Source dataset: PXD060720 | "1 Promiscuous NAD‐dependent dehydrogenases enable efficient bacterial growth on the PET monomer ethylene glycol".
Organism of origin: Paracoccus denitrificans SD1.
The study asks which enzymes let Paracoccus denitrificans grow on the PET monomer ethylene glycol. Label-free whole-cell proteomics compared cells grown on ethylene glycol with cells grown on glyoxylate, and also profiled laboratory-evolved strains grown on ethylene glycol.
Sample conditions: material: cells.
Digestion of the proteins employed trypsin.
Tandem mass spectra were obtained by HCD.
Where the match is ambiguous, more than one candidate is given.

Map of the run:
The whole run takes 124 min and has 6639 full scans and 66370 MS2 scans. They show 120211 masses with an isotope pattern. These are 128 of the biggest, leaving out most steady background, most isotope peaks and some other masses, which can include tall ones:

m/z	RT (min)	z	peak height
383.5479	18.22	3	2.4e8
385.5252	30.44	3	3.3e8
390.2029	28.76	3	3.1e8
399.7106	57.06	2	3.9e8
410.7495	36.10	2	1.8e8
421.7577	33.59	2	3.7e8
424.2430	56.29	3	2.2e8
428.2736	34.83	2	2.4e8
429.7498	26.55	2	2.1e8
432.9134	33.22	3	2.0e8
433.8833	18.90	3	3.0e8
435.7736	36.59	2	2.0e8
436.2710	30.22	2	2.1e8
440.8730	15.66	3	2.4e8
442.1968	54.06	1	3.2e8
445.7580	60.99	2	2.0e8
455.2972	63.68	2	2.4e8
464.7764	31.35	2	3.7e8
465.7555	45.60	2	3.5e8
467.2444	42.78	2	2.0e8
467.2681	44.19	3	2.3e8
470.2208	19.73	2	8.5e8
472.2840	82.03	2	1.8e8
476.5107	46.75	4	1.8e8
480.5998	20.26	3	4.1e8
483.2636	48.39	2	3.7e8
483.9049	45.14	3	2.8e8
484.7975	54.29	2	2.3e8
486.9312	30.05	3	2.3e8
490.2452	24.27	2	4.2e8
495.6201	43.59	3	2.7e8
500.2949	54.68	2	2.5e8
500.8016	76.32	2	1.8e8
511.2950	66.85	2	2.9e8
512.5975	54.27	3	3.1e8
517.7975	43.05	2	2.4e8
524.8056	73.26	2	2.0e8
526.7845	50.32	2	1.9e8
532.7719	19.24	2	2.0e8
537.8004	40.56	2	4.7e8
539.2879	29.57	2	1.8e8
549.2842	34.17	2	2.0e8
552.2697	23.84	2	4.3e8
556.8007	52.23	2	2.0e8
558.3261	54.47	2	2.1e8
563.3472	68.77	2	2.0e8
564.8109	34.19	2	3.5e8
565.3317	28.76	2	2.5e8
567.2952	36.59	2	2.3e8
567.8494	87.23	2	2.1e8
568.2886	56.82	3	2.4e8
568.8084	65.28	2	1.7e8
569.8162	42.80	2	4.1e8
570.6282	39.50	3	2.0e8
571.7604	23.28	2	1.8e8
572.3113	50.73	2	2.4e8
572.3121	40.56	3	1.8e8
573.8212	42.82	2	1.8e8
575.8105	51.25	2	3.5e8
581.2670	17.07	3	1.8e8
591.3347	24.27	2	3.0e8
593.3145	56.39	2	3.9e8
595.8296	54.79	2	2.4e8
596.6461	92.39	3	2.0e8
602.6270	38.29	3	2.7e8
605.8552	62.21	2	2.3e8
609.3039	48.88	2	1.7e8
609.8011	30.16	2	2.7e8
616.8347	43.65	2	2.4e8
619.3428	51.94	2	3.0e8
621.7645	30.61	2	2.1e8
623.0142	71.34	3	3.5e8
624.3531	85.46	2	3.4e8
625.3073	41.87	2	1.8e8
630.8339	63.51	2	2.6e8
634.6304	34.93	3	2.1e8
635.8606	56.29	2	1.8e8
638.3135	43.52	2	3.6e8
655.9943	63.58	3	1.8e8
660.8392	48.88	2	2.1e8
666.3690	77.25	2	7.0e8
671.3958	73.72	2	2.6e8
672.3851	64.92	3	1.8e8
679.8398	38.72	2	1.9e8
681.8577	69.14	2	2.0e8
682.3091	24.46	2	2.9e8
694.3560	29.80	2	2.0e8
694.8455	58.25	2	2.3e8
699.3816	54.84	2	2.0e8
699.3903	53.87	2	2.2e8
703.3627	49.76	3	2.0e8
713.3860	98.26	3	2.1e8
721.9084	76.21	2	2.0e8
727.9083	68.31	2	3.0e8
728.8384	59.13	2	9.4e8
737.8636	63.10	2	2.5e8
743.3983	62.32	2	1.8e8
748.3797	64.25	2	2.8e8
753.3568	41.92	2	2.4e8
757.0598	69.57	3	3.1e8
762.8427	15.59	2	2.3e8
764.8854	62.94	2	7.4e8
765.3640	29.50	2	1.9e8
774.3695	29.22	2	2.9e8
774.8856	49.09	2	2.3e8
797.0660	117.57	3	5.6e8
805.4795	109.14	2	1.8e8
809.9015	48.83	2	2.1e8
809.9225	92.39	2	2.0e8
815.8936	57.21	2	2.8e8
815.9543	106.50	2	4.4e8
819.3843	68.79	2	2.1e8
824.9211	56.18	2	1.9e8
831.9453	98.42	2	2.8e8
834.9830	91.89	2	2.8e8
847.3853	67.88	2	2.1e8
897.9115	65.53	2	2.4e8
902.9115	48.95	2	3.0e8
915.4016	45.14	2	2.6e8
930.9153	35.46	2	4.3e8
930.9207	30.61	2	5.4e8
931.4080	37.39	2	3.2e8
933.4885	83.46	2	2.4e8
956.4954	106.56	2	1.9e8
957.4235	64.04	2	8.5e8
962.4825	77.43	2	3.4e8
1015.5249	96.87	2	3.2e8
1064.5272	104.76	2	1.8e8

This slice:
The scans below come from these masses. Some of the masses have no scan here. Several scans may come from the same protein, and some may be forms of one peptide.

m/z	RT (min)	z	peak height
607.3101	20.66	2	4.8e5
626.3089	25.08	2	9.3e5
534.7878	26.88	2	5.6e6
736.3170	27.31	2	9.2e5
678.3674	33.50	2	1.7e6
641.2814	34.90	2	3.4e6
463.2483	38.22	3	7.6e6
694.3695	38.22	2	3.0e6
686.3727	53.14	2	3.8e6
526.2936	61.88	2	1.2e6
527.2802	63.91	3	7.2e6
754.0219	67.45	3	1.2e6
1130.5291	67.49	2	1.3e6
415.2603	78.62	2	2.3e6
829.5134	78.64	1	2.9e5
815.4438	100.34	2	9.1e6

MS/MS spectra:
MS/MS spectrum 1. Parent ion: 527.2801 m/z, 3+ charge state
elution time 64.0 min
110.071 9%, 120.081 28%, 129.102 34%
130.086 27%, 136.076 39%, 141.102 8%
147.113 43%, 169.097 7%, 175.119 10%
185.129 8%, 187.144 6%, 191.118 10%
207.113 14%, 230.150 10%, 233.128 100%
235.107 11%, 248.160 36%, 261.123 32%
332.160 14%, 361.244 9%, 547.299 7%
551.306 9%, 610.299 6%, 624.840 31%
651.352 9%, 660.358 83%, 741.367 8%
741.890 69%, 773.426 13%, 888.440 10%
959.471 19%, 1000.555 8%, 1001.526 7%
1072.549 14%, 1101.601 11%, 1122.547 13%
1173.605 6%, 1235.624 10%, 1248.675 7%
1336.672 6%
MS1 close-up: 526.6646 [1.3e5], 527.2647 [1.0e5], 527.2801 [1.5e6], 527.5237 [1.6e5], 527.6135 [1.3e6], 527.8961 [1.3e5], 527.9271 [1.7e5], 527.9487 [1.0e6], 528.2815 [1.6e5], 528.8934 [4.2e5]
Labelled peaks: nothing assigned
Leading candidate: no confident match

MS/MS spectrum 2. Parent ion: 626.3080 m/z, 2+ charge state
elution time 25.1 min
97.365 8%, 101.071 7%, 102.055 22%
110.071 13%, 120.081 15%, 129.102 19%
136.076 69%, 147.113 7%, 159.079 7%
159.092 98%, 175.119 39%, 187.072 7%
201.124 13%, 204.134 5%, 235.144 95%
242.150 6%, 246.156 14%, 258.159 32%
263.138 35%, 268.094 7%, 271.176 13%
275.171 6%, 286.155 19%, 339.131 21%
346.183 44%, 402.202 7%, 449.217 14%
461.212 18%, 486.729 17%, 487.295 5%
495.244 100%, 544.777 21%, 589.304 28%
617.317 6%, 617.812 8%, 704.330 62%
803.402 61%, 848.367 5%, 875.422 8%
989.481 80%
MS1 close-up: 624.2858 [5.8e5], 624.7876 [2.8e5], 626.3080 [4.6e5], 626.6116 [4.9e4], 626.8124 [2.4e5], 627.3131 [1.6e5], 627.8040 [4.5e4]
Labelled peaks: imm Y (136.076), imm W (159.092), y1 (175.119), a2 (235.144), b2 (263.138), y5-H2O(2+) (286.155), y3 (346.183), y7(2+) (402.202), b3 (449.217), y4 (461.212), y8-NH3(2+) (486.729), y8(2+) (495.244), y9(2+) (544.777), y5 (589.304), y6 (704.330), y7 (803.402), y8 (989.481)
Leading candidate: YVWVDKDGNR
Reliability: 0.99

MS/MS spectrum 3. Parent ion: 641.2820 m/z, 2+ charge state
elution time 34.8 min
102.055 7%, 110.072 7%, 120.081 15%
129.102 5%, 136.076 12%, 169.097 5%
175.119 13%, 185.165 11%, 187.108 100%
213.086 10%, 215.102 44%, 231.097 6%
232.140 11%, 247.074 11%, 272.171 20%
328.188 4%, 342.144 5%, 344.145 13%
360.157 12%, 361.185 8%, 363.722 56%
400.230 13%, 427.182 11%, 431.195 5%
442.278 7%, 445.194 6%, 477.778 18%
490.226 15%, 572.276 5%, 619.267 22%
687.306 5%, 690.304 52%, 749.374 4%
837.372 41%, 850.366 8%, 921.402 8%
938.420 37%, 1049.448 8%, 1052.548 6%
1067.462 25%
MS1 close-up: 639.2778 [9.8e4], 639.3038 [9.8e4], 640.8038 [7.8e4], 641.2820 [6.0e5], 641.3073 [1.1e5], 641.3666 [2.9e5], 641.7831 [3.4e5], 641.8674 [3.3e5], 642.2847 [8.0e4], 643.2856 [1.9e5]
Labelled peaks: imm E (102.055), imm F (120.081), y1 (175.119), a2 (187.108), int. ET-H2O (213.086), b2 (215.102), int. ET (231.097), y2 (232.140), b3 (344.145), y3 (361.185), b4-H2O (427.182), b4 (445.194), y4 (490.226), y5 (619.267), y6 (690.304), y7 (837.372), y8-NH3 (921.402), y8 (938.420), y9-H2O (1049.448), y9 (1067.462)
Leading candidate: DVETFAEEEGR
Reliability: 0.99

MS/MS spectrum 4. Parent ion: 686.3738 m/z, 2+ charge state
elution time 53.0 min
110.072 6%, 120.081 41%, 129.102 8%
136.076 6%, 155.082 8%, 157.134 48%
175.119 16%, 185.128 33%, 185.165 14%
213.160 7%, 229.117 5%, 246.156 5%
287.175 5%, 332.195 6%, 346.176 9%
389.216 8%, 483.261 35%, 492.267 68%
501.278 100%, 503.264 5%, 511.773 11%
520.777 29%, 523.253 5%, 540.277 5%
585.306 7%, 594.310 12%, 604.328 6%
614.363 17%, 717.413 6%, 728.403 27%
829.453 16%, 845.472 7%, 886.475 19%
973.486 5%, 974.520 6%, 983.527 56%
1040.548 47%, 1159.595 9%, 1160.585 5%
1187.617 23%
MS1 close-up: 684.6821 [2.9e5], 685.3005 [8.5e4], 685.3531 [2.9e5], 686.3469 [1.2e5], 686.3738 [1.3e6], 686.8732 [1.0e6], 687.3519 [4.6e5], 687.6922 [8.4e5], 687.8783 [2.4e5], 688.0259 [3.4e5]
Labelled peaks: imm F (120.081), int. GP (155.082), a2 (157.134), y1 (175.119), b2 (185.128), y2 (246.156), b3 (332.195), b4 (389.216), y10(2+) (492.267), y5 (501.278), y11-H2O(2+) (511.773), y11(2+) (520.777), y12-H2O(2+) (585.306), y12(2+) (594.310), y6 (614.363), y7 (728.403), y8 (829.453), y9 (886.475), y10 (983.527), y11 (1040.548), y12 (1187.617)
Leading candidate: AIFGPGTNIPSAAR
Reliability: 0.99

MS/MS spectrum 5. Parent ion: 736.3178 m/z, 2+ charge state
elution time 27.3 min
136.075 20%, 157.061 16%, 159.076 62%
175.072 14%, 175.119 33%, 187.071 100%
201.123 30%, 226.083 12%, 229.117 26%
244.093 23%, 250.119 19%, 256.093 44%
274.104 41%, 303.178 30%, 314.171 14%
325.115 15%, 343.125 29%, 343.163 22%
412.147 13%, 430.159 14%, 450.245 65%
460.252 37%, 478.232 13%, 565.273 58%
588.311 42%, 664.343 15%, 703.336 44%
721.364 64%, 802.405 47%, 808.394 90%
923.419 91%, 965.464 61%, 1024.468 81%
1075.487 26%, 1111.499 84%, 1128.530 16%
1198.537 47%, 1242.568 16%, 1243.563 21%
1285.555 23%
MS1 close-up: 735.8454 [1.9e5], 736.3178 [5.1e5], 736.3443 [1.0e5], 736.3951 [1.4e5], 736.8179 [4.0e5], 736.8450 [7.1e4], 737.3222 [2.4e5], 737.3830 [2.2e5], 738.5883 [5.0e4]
Labelled peaks: nothing assigned
Leading candidate: unidentified
Part of the spectrum fits: VENYYVDQPSTR (2+), giving y1 (175.119), b2 (229.117), b3 (343.163), y4 (460.252), y5 (588.311), y6 (703.336), y7 (802.405), y8 (965.464), y9 (1128.530), y10 (1242.568)

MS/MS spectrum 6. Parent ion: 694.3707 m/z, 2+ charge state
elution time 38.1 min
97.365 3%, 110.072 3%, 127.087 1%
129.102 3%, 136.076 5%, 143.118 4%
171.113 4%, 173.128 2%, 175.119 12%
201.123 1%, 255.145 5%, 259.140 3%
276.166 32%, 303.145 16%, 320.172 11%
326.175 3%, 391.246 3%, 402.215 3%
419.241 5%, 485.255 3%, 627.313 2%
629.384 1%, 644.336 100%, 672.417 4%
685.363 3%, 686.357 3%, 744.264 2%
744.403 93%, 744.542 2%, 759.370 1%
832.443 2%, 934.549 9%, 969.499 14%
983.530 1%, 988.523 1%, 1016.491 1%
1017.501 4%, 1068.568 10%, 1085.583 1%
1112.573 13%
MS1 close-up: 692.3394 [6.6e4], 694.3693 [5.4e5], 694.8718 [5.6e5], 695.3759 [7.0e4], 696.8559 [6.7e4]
Labelled peaks: imm Y (136.076), y1 (175.119), y2-NH3 (259.140), y2 (276.166), b2-NH3 (303.145), b2 (320.172), a3 (391.246), b3-NH3 (402.215), b3 (419.241), y9(2+) (485.255), y6-NH3 (627.313), y6 (644.336), parent-H2O(2+) (685.363), b6 (744.403), y7 (759.370), y9 (969.499), b9 (983.530), y10 (1068.568), b10 (1112.573)
Leading candidate: YRVPIDPAAETR
Reliability: 0.99

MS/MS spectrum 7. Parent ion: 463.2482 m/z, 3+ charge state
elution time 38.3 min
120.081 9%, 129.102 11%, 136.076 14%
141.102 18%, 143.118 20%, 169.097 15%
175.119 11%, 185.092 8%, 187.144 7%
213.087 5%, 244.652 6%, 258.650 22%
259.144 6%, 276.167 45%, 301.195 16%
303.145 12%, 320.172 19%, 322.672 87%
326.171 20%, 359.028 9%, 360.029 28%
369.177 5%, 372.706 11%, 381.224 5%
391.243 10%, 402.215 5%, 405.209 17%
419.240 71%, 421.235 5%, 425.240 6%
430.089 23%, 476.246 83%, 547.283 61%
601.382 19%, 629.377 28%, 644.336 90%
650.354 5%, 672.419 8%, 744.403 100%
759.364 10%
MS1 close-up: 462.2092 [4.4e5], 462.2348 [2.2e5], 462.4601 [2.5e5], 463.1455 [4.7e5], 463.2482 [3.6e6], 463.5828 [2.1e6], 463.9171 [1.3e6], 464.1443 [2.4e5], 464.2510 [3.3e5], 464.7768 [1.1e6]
Same neutral mass as scan 6, at another charge and at about the same time. Recurring here: that scan's b2, b3, b6, y1, y2, y6 and y7.
Labelled peaks: imm Y (136.076), int. PA-CO (141.102), int. PA (169.097), y1 (175.119), int. DP-CO (185.092), int. DP (213.087), b4(2+) (258.650), y2 (276.167), b2-NH3 (303.145), b2 (320.172), y6(2+) (322.672), int. PID (326.171), int. PAAE (369.177), b6(2+) (372.706), a3 (391.243), b3-NH3 (402.215), y3 (405.209), b3 (419.240), b7(2+) (421.235), int. VPID (425.240), y4 (476.246), y5 (547.283), a5 (601.382), b5 (629.377), y6 (644.336), b6 (744.403), y7 (759.364)
Leading candidate: YRVPIDPAAETR
Reliability: 0.99

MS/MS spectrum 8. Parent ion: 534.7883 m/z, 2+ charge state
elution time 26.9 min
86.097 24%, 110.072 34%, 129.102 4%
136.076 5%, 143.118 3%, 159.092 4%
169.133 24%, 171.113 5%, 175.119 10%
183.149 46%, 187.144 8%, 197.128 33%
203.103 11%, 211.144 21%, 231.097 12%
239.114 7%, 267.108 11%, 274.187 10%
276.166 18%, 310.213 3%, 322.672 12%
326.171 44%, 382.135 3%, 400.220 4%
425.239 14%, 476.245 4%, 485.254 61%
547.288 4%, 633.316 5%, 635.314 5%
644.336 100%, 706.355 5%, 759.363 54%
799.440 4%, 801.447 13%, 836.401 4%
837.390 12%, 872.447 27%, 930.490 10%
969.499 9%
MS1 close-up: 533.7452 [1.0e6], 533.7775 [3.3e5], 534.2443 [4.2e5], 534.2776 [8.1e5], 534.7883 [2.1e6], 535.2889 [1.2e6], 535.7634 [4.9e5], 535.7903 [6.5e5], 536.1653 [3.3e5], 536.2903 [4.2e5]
Compared with scan 7, the neutral mass is about 319.16 Da lighter. Recurring here: scan 7's y1, y2, y4, y5, y6, y6(2+) and y7. Shifted by that mass: that scan's b5 to 310.213 (b3 here), b6 to 425.239 (b4 here).
Labelled peaks: imm L/I (86.097), a2 (169.133), y1 (175.119), int. PI-CO (183.149), b2 (197.128), int. ET-CO (203.103), int. PI (211.144), int. ET (231.097), y2 (276.166), b3 (310.213), y6(2+) (322.672), int. PID (326.171), b4 (425.239), y4 (476.245), y9(2+) (485.254), y5 (547.288), y6 (644.336), y7 (759.363), y8 (872.447), y9 (969.499)
Leading candidate: VPIDPAAETR
Reliability: 0.99

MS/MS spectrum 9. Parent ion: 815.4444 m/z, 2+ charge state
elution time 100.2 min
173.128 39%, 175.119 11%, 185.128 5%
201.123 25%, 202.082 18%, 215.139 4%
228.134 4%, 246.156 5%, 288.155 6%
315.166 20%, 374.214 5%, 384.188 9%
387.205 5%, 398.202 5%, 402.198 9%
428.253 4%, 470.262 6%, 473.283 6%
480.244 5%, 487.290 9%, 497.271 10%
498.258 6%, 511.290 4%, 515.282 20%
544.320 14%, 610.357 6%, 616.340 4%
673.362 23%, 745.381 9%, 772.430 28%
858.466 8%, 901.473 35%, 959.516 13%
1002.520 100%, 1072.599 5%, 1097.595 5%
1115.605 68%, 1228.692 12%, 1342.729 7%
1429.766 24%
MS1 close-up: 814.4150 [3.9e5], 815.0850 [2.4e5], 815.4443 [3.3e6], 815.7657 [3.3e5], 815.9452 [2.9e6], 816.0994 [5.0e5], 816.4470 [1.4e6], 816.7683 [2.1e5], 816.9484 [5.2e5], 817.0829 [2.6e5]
Labelled peaks: a2 (173.128), y1 (175.119), int. LA (185.128), b2 (201.123), int. SN (202.082), int. LT (215.139), int. NL (228.134), y2 (246.156), b3 (288.155), int. SNL (315.166), b4-H2O (384.188), b4 (402.198), int. SNLL (428.253), y4 (473.283), a5 (487.290), b5-H2O (497.271), b5-NH3 (498.258), b5 (515.282), y5 (544.320), b6-H2O (610.357), y6 (673.362), y7 (772.430), y8 (901.473), y9 (1002.520), y10-H2O (1097.595), y10 (1115.605), y11 (1228.692), y12 (1342.729), y13 (1429.766)
Leading candidate: TVSNLLTEVEANLAR
Reliability: 0.99

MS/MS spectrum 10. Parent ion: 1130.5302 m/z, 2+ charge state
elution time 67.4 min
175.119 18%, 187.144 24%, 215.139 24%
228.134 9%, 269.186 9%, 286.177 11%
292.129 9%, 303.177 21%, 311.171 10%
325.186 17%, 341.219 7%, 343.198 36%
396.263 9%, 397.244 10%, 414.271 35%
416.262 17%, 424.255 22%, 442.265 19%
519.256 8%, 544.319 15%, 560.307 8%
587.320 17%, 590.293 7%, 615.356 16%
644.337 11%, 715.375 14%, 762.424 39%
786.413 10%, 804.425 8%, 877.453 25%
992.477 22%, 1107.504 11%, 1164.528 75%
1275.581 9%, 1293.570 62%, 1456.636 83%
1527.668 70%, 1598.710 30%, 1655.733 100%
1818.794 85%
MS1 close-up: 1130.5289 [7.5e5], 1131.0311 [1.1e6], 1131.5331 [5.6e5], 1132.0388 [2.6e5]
Labelled peaks: y1 (175.119), a2 (187.144), b2 (215.139), int. AGV (228.134), b3 (286.177), int. YGA (292.129), y2 (303.177), b4-H2O (325.186), int. LAGV (341.219), b4 (343.198), a5 (414.271), y3 (416.262), b5-H2O (424.255), b5 (442.265), y4 (544.319), b6-H2O (587.320), y5 (615.356), b7-H2O (644.337), b8-H2O (715.375), y6 (762.424), b9-H2O (786.413), b9 (804.425), y7 (877.453), y8 (992.477), y9 (1107.504), y10 (1164.528), y11 (1293.570), y12 (1456.636), y13 (1527.668), y14 (1598.710), y15 (1655.733), y16 (1818.794)
Leading candidate: TLAGVYGAAYEGDDDFAQIQR
Reliability: 0.99

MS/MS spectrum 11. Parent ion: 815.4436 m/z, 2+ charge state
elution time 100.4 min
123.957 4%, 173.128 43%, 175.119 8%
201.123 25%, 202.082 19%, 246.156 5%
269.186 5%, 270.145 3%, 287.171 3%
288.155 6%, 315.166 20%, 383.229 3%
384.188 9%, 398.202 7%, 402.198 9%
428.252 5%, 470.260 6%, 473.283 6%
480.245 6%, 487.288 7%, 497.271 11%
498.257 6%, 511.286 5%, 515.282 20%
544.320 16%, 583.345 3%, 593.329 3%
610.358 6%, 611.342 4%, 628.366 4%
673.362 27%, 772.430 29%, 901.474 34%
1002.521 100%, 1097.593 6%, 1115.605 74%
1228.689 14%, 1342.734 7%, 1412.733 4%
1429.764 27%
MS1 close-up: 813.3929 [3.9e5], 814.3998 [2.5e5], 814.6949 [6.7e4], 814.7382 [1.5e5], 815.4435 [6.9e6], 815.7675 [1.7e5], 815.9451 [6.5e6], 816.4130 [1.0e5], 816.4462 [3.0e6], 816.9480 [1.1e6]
The same precursor as scan 9 and at about the same time. The peaks in common include scan 9's y6, y7, y8, y9, y10, y11, y12 and y13.
Labelled peaks: a2 (173.128), y1 (175.119), b2 (201.123), int. SN (202.082), y2 (246.156), b3-H2O (270.145), b3 (288.155), int. SNL (315.166), b4-H2O (384.188), b4 (402.198), int. SNLL (428.252), y4 (473.283), a5 (487.288), b5-H2O (497.271), b5-NH3 (498.257), b5 (515.282), y5 (544.320), b6-H2O (610.358), b6-NH3 (611.342), b6 (628.366), y6 (673.362), y7 (772.430), y8 (901.474), y9 (1002.521), y10-H2O (1097.593), y10 (1115.605), y11 (1228.689), y12 (1342.734), y13-NH3 (1412.733), y13 (1429.764)
Leading candidate: TVSNLLTEVEANLAR
Reliability: 0.99

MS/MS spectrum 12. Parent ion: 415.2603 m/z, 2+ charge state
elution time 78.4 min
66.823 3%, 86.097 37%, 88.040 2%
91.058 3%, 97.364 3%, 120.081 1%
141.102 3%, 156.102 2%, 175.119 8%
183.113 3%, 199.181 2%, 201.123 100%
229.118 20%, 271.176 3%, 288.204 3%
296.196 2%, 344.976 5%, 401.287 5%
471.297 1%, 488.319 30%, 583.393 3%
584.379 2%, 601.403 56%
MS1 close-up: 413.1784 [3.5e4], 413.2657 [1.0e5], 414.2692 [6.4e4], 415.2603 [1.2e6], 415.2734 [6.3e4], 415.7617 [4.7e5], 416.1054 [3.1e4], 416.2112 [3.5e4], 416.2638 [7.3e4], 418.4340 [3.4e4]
Labelled peaks: imm L/I (86.097), a1 (88.040), y1 (175.119), a2 (201.123), b2 (229.118), y2-NH3 (271.176), y2 (288.204), y3 (401.287), y4-NH3 (471.297), y4 (488.319), y5-H2O (583.393), y5-NH3 (584.379), y5 (601.403)
Leading candidate: DILSLIR
Reliability: 0.99

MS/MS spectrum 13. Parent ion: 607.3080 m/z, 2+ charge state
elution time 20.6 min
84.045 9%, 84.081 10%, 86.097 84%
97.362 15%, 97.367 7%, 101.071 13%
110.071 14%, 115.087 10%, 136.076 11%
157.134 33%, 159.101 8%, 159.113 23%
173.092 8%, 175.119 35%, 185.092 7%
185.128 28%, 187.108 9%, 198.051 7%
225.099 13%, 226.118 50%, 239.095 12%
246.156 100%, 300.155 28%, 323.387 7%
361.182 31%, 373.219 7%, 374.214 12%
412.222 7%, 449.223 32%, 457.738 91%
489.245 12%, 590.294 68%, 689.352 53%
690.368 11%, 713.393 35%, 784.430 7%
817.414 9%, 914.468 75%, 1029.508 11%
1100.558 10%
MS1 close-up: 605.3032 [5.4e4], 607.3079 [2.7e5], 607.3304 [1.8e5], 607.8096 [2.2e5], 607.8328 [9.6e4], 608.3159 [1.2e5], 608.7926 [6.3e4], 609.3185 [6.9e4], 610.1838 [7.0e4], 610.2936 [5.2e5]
Labelled peaks: imm Q-NH3 (84.045), imm L/I (86.097), imm Q (101.071), a2 (157.134), y1 (175.119), b2 (185.128), int. PQ (226.118), y2 (246.156), b3 (300.155), y3 (374.214), y8-NH3(2+) (449.223), y8(2+) (457.738), y4 (489.245), y5 (590.294), y6 (689.352), y7 (817.414), y8 (914.468)
Leading candidate: LADPQVTDQAR
Reliability: 0.90

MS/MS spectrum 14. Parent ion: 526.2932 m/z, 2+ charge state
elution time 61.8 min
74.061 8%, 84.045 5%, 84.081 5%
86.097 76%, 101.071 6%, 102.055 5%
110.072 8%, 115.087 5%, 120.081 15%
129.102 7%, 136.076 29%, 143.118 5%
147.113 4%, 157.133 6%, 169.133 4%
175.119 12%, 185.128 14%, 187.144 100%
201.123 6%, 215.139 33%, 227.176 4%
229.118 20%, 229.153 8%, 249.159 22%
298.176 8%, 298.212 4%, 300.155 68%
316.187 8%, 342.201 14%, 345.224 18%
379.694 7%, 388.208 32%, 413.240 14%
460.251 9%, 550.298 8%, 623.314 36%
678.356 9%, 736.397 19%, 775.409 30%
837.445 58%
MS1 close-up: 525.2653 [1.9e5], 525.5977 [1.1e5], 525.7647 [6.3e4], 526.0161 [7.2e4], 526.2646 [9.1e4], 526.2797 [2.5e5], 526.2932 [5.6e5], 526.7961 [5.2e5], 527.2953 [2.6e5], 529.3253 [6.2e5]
Labelled peaks: a1 (74.061), imm L/I (86.097), imm Y (136.076), y1 (175.119), a2 (187.144), int. DL-CO (201.123), b2 (215.139), int. DL (229.118), b3-H2O (298.176), b3 (316.187), y3 (345.224), y4 (460.251), y5 (623.314), y6 (736.397), y7 (837.445)
Leading candidate: TLTLYDLGR
Reliability: 0.99

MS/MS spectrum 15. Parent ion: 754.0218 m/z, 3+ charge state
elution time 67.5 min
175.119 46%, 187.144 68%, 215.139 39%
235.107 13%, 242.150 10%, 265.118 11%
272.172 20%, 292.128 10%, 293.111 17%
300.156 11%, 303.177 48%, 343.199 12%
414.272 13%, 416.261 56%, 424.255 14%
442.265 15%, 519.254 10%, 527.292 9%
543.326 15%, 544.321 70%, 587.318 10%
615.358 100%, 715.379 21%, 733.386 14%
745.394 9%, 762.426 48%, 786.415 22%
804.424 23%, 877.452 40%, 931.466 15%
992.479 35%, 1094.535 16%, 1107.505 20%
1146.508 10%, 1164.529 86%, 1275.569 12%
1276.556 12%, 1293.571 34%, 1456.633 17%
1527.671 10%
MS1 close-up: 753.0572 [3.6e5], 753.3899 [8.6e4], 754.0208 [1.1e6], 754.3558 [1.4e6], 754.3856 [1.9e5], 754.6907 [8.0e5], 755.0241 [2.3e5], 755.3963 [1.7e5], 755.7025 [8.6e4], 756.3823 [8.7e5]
The same neutral mass as scan 10, at another charge and at about the same time. The peaks in common include that scan's y6, y7, y8, y9, y10, y11, y12 and y13.
Labelled peaks: y1 (175.119), a2 (187.144), b2 (215.139), int. AY (235.107), int. QI (242.150), int. YE-CO (265.118), int. YGA (292.128), int. YE (293.111), y2 (303.177), b4 (343.199), a5 (414.272), y3 (416.261), b5-H2O (424.255), b5 (442.265), y4-NH3 (527.292), y4 (544.321), b6-H2O (587.318), y5 (615.358), b8-H2O (715.379), b8 (733.386), y6-NH3 (745.394), y6 (762.426), b9-H2O (786.415), b9 (804.424), y7 (877.452), y8 (992.479), y9 (1107.505), y10-H2O (1146.508), y10 (1164.529), y11-H2O (1275.569), y11 (1293.571), y12 (1456.633), y13 (1527.671)
Leading candidate: TLAGVYGAAYEGDDDFAQIQR
Reliability: 0.99
Likely interfering peptide: EGLLYEQMPTGLR (2+), giving b3 (300.156), y5 (543.326), y8 (931.466), y9 (1094.535)

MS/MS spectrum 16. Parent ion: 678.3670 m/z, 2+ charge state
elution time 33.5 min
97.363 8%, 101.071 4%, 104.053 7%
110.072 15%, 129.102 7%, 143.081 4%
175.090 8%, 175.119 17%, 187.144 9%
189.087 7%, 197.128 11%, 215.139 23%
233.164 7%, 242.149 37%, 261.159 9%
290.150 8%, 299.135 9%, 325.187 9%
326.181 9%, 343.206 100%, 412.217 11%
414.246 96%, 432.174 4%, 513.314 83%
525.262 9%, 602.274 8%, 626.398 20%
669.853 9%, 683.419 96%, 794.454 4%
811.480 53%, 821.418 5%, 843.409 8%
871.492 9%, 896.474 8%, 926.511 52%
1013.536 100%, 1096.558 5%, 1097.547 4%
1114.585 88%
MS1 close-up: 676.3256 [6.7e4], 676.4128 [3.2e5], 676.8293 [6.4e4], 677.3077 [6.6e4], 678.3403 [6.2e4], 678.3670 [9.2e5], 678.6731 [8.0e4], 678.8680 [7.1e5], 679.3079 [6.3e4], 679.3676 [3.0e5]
Labelled peaks: a2 (101.071), y1 (175.119), int. IT-CO (187.144), int. TS (189.087), int. IT-H2O (197.128), int. IT (215.139), b3 (242.149), b4-H2O (325.187), y3-NH3 (326.181), y3 (343.206), b5-H2O (412.217), y4 (414.246), int. TSDQ (432.174), y5 (513.314), y6 (626.398), parent-NH3(2+) (669.853), y7 (683.419), y8-NH3 (794.454), y8 (811.480), y9 (926.511), y11 (1114.585)
Leading candidate: GAITSDQGIVAPAR
Reliability: 0.99

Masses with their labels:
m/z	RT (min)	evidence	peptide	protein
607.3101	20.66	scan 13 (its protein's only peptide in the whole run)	LADPQVTDQAR	Putative FecR (A1BAQ4) (rests on one peptide)
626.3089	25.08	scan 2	YVWVDKDGNR	Lipoprotein (A1B2V6)
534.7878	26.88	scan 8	VPIDPAAETR	Lipoprotein (A1B2V6)
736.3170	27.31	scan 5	unknown	-
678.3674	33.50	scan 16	GAITSDQGIVAPAR	Thioeseterase (A1B5F0)
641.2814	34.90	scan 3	DVETFAEEEGR	Methylmalonyl-CoA mutase (A1B8A4)
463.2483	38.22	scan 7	YRVPIDPAAETR	Lipoprotein (A1B2V6)
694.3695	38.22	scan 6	YRVPIDPAAETR	Lipoprotein (A1B2V6)
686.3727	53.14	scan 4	AIFGPGTNIPSAAR	Methylmalonyl-CoA mutase (A1B8A4)
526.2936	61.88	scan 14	TLTLYDLGR	Thioeseterase (A1B5F0)
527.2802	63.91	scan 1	unknown	-
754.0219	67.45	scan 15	TLAGVYGAAYEGDDDFAQIQR	Methylmalonyl-CoA mutase (A1B8A4)
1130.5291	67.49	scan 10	TLAGVYGAAYEGDDDFAQIQR	Methylmalonyl-CoA mutase (A1B8A4)
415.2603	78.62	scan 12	DILSLIR	Methylmalonyl-CoA mutase (A1B8A4)
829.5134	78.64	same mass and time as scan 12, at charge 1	DILSLIR	Methylmalonyl-CoA mutase (A1B8A4)
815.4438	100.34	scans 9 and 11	TVSNLLTEVEANLAR	Lipoprotein (A1B2V6)

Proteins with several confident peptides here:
- Scans 2, 6, 7, 8, 9 and 11: 4 peptides of Lipoprotein (Pden_1753, A1B2V6). These scans cover residues 44-58, 77-86 and 103-114 of its 146 residues.
- Scans 3, 4, 10, 12 and 15: 4 peptides of Methylmalonyl-CoA mutase (Pden_3681, A1B8A4). These scans cover residues 551-582 and 689-709 of its 714 residues.
- Scans 14 and 16: 2 peptides of Thioeseterase (Pden_2657, A1B5F0). These scans cover residues 48-56 and 129-142 of its 190 residues.